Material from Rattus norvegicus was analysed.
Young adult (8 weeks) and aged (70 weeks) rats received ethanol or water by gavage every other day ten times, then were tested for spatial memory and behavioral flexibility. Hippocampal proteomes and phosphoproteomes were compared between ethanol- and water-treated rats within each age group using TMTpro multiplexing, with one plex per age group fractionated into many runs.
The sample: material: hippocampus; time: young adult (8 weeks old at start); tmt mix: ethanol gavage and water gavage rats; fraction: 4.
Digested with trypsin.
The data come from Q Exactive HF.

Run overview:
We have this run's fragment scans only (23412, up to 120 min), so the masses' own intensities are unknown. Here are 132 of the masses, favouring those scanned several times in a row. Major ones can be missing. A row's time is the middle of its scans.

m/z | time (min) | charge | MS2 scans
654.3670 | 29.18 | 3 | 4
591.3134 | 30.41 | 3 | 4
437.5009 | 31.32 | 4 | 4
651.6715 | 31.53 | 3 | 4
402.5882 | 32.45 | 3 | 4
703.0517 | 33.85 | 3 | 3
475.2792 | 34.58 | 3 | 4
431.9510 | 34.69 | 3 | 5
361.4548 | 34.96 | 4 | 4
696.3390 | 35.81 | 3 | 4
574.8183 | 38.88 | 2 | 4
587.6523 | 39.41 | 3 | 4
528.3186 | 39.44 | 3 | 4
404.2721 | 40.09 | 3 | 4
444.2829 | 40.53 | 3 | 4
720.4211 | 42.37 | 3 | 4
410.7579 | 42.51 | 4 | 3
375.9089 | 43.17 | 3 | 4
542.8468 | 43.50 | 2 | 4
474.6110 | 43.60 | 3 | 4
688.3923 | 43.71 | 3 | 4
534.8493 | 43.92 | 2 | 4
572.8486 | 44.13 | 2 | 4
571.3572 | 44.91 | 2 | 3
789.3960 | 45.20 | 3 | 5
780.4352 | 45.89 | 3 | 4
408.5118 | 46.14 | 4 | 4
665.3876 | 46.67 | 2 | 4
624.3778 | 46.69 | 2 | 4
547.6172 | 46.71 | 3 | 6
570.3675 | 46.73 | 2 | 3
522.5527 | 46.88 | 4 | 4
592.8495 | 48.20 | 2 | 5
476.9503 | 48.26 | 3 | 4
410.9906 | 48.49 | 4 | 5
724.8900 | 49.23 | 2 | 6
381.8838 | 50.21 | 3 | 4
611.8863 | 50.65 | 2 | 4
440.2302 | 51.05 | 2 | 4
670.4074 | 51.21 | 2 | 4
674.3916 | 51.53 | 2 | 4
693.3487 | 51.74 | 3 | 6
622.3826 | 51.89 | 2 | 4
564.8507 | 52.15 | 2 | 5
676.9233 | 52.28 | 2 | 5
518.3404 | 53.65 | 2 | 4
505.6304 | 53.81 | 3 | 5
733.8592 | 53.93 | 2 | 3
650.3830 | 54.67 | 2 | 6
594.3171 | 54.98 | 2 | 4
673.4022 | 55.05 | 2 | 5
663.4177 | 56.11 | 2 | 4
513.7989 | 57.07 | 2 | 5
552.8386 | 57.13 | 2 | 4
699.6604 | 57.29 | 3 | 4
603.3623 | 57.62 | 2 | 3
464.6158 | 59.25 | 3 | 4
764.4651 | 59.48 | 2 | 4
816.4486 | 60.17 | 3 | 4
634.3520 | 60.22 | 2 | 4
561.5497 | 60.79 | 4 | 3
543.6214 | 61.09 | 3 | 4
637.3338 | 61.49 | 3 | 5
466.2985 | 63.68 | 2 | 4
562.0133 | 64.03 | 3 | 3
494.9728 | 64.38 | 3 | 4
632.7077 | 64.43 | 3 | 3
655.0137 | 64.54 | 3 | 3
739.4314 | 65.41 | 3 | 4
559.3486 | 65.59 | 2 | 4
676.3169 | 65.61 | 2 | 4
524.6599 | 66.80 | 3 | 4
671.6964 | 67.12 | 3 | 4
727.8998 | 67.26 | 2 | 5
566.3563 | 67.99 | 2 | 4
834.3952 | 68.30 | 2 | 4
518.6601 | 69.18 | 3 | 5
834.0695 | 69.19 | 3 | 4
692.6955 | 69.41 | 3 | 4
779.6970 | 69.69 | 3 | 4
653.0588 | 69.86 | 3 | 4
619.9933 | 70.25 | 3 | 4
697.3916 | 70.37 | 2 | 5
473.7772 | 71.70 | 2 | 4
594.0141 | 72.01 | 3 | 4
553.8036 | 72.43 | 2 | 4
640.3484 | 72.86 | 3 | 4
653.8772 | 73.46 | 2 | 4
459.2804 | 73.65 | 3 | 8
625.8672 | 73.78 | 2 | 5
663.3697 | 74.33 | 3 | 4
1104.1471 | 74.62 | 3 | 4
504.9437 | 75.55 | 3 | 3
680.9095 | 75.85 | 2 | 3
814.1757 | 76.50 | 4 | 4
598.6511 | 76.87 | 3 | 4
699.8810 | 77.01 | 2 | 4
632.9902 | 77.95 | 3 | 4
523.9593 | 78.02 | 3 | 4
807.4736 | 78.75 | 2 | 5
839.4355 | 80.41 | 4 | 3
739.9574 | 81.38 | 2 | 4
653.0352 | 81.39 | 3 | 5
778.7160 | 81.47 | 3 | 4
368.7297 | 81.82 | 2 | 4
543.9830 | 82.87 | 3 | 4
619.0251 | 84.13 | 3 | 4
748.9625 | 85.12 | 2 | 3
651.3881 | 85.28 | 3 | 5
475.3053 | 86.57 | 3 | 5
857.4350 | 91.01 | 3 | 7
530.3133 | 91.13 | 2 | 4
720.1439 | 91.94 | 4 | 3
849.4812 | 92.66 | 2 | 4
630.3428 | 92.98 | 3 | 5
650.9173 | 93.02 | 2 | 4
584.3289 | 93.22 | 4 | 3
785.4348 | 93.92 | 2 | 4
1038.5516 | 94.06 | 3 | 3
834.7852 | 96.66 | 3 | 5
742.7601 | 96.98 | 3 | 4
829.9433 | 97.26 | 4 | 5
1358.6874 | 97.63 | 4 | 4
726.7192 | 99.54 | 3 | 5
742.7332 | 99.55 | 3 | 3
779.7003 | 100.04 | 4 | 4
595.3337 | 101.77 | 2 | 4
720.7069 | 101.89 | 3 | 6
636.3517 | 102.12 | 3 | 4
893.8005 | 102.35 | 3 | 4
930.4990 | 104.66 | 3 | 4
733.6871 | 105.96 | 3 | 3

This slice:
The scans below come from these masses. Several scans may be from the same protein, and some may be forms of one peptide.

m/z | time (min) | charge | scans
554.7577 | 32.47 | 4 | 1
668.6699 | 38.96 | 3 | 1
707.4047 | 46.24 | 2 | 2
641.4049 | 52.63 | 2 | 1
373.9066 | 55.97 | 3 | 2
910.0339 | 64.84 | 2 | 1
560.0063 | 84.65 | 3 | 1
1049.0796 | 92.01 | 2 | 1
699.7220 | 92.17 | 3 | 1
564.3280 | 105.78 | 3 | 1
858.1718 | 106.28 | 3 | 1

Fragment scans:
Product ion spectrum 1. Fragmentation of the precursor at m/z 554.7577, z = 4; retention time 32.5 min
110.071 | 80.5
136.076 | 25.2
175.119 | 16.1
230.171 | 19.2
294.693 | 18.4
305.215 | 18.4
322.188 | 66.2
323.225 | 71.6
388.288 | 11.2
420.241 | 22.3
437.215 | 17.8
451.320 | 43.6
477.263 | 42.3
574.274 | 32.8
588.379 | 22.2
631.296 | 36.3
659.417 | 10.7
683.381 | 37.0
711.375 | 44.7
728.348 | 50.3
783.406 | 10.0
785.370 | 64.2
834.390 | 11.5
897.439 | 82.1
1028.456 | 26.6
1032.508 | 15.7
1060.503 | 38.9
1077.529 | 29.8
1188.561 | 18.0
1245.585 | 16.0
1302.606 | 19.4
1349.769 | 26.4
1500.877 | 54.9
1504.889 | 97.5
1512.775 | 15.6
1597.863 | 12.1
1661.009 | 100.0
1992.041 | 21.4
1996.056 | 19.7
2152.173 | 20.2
Identified fragments:
imm. H: 110.07
imm. Y: 136.08
y1: 175.12
cleaved tag: 305.22
y2: 322.19
b1: 420.24
y3: 437.22
b2: 477.26
y4: 574.27
y5: 631.30
a4: 683.38
b4: 711.38
y6: 728.35
y7: 785.37
b6: 897.44
y10: 1028.46
a7: 1032.51
b7: 1060.50
b8: 1188.56
b9: 1245.59
b10: 1302.61
Call: (tmtpro)-DGPHADYQGGEGPGHDFR (confident)
From: RNA binding motif protein 6 (Rbm6, A0A8I6A326)

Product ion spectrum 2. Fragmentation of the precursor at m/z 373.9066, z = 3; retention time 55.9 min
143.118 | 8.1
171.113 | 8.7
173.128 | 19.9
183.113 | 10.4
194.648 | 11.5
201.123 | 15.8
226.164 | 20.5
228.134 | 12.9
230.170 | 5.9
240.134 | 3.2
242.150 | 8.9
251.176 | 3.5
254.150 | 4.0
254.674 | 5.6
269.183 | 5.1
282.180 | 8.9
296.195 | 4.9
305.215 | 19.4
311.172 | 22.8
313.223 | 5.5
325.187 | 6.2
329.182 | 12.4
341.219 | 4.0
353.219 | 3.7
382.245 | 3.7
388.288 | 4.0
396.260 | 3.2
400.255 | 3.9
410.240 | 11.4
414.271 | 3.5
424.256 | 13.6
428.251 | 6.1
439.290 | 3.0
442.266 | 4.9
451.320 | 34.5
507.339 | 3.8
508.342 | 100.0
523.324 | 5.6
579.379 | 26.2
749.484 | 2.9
Identified fragments:
int(VA-CO): 143.12
int(VA): 171.11
a2: 173.13
b2-H2O: 183.11
b2: 201.12
y1^2: 226.16
int(VAG): 228.13
int(AGL): 242.15
y2^2: 254.67
b3-H2O: 282.18
cleaved tag: 305.22
int(TVAG): 329.18
int(VAGL): 341.22
b4-H2O: 353.22
a5: 400.26
b5-H2O: 410.24
b5: 428.25
y1: 451.32
y2: 508.34
b6-H2O: 523.32
y3: 579.38
y5: 749.48
Call: VTVAGLAGK(tmtpro) (confident)
From: Parkinson disease protein 7 homolog (Park7, O88767)

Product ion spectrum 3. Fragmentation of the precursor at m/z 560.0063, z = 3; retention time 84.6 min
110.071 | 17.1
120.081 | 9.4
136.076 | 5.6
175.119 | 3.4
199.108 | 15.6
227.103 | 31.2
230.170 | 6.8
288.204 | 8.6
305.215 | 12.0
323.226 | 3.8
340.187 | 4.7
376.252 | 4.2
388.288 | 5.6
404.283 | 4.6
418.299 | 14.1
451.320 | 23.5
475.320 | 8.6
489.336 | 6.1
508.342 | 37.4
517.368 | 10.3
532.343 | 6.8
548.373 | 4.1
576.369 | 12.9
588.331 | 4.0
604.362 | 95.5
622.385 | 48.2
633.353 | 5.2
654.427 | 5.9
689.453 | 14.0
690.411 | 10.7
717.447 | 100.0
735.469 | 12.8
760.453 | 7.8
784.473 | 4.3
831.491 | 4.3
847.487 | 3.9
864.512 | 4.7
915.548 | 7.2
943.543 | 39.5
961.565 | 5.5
Identified fragments:
int(PE-CO): 199.11
int(PE): 227.10
cleaved tag: 305.22
int(ELP): 340.19
b1: 418.30
y1: 451.32
b2: 475.32
y2: 508.34
a3: 576.37
b3: 604.36
y3: 622.39
a4: 689.45
b4: 717.45
y4: 735.47
y5-NH3: 847.49
y5: 864.51
a6: 915.55
b6: 943.54
y6: 961.57
Call: (tmtpro)-LGELPEINGK(tmtpro) (confident)
From: RCG50655 (Tfcp2, A6KCK2)

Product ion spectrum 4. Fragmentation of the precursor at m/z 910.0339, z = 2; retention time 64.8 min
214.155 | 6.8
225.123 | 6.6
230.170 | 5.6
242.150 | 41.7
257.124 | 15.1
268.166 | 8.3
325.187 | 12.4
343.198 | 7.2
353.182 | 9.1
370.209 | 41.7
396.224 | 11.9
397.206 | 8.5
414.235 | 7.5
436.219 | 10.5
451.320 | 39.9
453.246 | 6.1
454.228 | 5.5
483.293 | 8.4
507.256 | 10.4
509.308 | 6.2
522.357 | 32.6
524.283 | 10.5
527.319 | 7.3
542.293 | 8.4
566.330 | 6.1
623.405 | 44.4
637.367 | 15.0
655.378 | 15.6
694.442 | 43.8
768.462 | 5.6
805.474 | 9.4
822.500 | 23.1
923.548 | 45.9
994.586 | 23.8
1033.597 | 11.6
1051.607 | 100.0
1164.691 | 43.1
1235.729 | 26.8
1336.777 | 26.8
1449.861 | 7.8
Identified fragments:
a2: 214.16
b2-NH3: 225.12
b2: 242.15
int(QQ): 257.12
int(QLT-H2O): 325.19
int(QLT): 343.20
b3-NH3: 353.18
b3: 370.21
int(QLTA): 414.24
y1: 451.32
b4: 483.29
y2: 522.36
b5-H2O: 566.33
y3: 623.41
b6-H2O: 637.37
b6: 655.38
y4: 694.44
b7: 768.46
y5-NH3: 805.47
y5: 822.50
y6: 923.55
y7: 994.59
y8-H2O: 1033.60
y8: 1051.61
y9: 1164.69
y10: 1235.73
y11: 1336.78
y12: 1449.86
Call: IQQLTALGATQATAK(tmtpro) (confident)
From: Prefoldin subunit 5 (Pfdn5, B5DFN4)

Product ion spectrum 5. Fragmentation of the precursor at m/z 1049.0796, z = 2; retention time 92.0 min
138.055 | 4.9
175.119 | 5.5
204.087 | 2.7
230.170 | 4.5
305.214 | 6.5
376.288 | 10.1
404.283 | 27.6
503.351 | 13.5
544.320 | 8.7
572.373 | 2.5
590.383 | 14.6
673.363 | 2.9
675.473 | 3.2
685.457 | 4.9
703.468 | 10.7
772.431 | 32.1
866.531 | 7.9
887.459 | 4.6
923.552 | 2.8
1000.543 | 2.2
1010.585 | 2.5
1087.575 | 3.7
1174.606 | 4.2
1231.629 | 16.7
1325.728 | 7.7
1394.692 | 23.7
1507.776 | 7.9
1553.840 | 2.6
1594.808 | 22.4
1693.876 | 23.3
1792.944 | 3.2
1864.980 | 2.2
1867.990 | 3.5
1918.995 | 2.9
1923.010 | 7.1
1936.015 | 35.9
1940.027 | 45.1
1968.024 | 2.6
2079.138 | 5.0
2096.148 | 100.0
Identified fragments:
y1: 175.12
cleaved tag: 305.21
a1: 376.29
b1: 404.28
b2: 503.35
y4: 544.32
b3-H2O: 572.37
b3: 590.38
y5: 673.36
a4: 675.47
b4-H2O: 685.46
b4: 703.47
y6: 772.43
b5: 866.53
y7: 887.46
b6: 923.55
y8: 1000.54
b7: 1010.59
y9: 1087.58
y10: 1174.61
y11: 1231.63
b10: 1325.73
y12: 1394.69
y13: 1507.78
b12: 1553.84
y14: 1594.81
y15: 1693.88
Call: (tmtpro)-VVSIYGSSIDVELQQR (confident)
From: AP-1 complex subunit gamma (Ap1g1, A0A8I5Y697)

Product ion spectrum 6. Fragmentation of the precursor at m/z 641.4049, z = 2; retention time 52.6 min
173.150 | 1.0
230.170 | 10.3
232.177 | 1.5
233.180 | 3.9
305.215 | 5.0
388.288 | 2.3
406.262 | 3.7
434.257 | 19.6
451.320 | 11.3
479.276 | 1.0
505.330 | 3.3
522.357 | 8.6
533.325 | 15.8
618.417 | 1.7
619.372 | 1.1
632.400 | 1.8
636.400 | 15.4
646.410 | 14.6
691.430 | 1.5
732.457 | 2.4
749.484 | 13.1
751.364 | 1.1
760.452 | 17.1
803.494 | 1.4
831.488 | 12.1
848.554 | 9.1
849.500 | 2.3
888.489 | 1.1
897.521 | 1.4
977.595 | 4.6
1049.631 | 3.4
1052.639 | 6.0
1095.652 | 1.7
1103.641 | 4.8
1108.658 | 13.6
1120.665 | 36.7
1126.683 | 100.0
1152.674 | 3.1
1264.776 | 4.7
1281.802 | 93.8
Identified fragments: -
Call: unidentified

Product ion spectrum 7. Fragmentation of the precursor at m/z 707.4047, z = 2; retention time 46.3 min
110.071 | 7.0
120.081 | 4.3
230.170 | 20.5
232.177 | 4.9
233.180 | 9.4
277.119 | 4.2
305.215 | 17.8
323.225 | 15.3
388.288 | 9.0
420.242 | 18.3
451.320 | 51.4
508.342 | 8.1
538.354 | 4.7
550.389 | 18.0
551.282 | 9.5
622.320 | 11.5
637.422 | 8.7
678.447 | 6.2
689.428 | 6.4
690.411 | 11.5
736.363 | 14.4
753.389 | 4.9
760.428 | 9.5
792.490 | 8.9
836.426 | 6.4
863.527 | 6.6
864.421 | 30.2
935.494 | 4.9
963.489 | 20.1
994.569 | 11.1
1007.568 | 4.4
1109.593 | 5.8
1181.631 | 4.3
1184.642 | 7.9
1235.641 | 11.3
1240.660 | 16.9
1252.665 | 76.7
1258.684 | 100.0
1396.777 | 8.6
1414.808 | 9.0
Identified fragments:
cleaved tag: 305.22
b1: 420.24
y1: 451.32
y2: 550.39
b2: 551.28
b3: 622.32
y3: 678.45
b4: 736.36
y4: 792.49
a5: 836.43
y5: 863.53
b5: 864.42
a6: 935.49
b6: 963.49
y6: 994.57
Call: (tmtpro)-DMANQVK(tmtpro) (confident)
From: Parkinson disease protein 7 homolog (Park7, O88767)

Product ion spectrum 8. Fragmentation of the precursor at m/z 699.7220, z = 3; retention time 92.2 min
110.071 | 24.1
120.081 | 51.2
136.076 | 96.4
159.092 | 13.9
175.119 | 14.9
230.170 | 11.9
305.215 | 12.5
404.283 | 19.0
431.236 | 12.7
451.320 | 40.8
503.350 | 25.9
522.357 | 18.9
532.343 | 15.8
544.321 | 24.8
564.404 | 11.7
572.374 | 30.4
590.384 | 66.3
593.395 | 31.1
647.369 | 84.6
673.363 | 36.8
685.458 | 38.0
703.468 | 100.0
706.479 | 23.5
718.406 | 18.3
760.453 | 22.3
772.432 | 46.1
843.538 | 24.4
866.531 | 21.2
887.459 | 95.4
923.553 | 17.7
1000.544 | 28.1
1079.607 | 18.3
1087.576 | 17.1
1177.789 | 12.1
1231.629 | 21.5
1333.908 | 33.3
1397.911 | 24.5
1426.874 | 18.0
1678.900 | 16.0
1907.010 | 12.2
The same neutral mass as scan 5, at another charge and at about the same time. Shared peaks include that scan's y1, y4, y5, y6, y7, y8, y9 and y11.
Identified fragments:
imm. Y: 136.08
y1: 175.12
cleaved tag: 305.22
b1: 404.28
y3: 431.24
b2: 503.35
y4: 544.32
b3-H2O: 572.37
b3: 590.38
y5: 673.36
b4-H2O: 685.46
b4: 703.47
y6: 772.43
b5: 866.53
y7: 887.46
b6: 923.55
y8: 1000.54
b8-H2O: 1079.61
y9: 1087.58
y11: 1231.63
Call: (tmtpro)-VVSIYGSSIDVELQQR (confident)
From: AP-1 complex subunit gamma (Ap1g1, A0A8I5Y697)

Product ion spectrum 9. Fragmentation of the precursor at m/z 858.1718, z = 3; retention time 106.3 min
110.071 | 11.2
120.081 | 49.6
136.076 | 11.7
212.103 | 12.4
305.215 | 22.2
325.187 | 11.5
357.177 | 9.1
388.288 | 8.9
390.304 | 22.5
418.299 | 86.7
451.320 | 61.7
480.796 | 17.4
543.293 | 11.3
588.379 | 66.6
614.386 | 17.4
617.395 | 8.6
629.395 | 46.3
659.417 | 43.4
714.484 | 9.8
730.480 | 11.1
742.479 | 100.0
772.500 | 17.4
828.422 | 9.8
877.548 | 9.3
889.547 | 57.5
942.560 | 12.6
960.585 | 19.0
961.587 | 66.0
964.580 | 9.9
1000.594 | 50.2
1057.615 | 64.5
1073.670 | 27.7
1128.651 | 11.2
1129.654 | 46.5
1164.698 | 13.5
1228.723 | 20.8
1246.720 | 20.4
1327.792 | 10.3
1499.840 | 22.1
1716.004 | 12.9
Identified fragments:
imm. F: 120.08
imm. Y: 136.08
cleaved tag: 305.22
a1: 390.30
b1: 418.30
y1: 451.32
y2: 614.39
b3: 617.40
b4: 730.48
b5: 877.55
y5: 942.56
b6: 964.58
b8: 1164.70
Call: (tmtpro)-IAQLFSISPQQISQIYK(tmtpro) (confident)
From: RCG50655 (Tfcp2, A6KCK2)
Looks chimeric with: (tmtpro)-IPNIFAIGDVVAGPMLAHK(tmtpro), charge 3, m/z 857.84; its peaks: y2 588.38, b3 629.40, y3 659.42, b4 742.48, y4 772.50, b5 889.55, b6 960.59, y6 1000.59, y7 1057.62, b7 1073.67, y8 1128.65

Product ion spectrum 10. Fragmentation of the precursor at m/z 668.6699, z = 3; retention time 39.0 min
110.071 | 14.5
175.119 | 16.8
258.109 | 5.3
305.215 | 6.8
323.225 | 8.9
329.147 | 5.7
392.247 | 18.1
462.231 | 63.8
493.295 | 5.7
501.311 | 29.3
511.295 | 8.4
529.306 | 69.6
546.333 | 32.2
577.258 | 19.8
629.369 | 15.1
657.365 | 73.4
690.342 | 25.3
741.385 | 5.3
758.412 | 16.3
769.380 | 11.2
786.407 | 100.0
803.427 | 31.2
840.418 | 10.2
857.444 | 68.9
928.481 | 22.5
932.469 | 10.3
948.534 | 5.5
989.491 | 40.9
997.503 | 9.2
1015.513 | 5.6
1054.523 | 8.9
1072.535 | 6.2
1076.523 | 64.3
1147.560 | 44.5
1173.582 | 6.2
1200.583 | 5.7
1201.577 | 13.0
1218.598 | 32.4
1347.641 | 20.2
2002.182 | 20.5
Identified fragments:
imm. H: 110.07
y1: 175.12
int(QE): 258.11
cleaved tag: 305.22
int(QEA): 329.15
b1: 392.25
y4: 462.23
a2: 501.31
b2-H2O: 511.30
b2: 529.31
y5: 577.26
a3: 629.37
b3: 657.37
y6: 690.34
a4: 758.41
b4-NH3: 769.38
b4: 786.41
y7: 803.43
b5-NH3: 840.42
b5: 857.44
b6: 928.48
y8: 932.47
y9: 989.49
b7-H2O: 997.50
b7: 1015.51
b8-H2O: 1054.52
b8: 1072.54
y10: 1076.52
y11: 1147.56
a9: 1173.58
y12-H2O: 1200.58
b9: 1201.58
y12: 1218.60
y13: 1347.64
Call: (tmtpro)-SHQEAASGELLDGTER (confident)
From: RNA methyltransferase (Mepce, G3V656)

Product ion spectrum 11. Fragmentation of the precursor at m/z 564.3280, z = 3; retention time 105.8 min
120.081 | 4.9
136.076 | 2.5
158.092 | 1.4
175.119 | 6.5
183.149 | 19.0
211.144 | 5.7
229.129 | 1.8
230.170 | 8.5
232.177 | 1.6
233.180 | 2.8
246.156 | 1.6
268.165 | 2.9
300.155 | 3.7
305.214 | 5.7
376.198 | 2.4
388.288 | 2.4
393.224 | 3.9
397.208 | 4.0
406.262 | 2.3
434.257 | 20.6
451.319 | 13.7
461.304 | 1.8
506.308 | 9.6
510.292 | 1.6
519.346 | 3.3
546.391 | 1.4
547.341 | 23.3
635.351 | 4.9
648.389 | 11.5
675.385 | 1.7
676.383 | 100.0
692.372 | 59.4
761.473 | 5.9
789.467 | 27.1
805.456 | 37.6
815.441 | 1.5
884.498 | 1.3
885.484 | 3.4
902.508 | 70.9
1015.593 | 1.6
Identified fragments:
imm. F: 120.08
y1-NH3: 158.09
y1: 175.12
int(IP-CO): 183.15
int(IP): 211.14
y2-NH3: 229.13
y2: 246.16
int(PLG): 268.17
int(LGE): 300.16
cleaved tag: 305.21
y3-NH3: 376.20
y3: 393.22
int(PLGE): 397.21
a1: 406.26
b1: 434.26
y4: 506.31
int(PLGEL): 510.29
a2: 519.35
b2: 547.34
y5: 635.35
a3: 648.39
b3: 676.38
y6: 692.37
a4: 761.47
b4: 789.47
y7: 805.46
y8-H2O: 884.50
y8-NH3: 885.48
y8: 902.51
y9: 1015.59
Call: (tmtpro)-EIEIPLGELFAR (confident)
From: F-box protein 41 (Fbxo41, A0A0G2K9A9)

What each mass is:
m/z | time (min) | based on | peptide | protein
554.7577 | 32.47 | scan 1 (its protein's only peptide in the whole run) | (tmtpro)-DGPHADYQGGEGPGHDFR | Rbm6 (rests on one peptide)
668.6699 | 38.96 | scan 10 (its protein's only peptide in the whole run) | (tmtpro)-SHQEAASGELLDGTER | Mepce (rests on one peptide)
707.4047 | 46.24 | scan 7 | (tmtpro)-DMANQVK(tmtpro) | Park7
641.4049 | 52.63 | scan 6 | unknown | -
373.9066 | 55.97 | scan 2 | VTVAGLAGK(tmtpro) | Park7
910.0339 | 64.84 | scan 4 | IQQLTALGATQATAK(tmtpro) | Pfdn5
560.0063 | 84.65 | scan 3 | (tmtpro)-LGELPEINGK(tmtpro) | Tfcp2
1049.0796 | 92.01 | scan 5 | (tmtpro)-VVSIYGSSIDVELQQR | Ap1g1
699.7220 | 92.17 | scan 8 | (tmtpro)-VVSIYGSSIDVELQQR | Ap1g1
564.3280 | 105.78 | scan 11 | (tmtpro)-EIEIPLGELFAR | Fbxo41
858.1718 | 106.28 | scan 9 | (tmtpro)-IAQLFSISPQQISQIYK(tmtpro) | Tfcp2

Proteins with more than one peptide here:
- Scans 2 and 7: 2 peptides of Parkinson disease protein 7 homolog (Park7, O88767). These scans cover residues 33-41 and 176-182 of its 189 residues.
- Scans 3 and 9: 2 peptides of RCG50655 (Tfcp2, A6KCK2). These scans cover residues 105-114 and 443-459 of its 501 residues.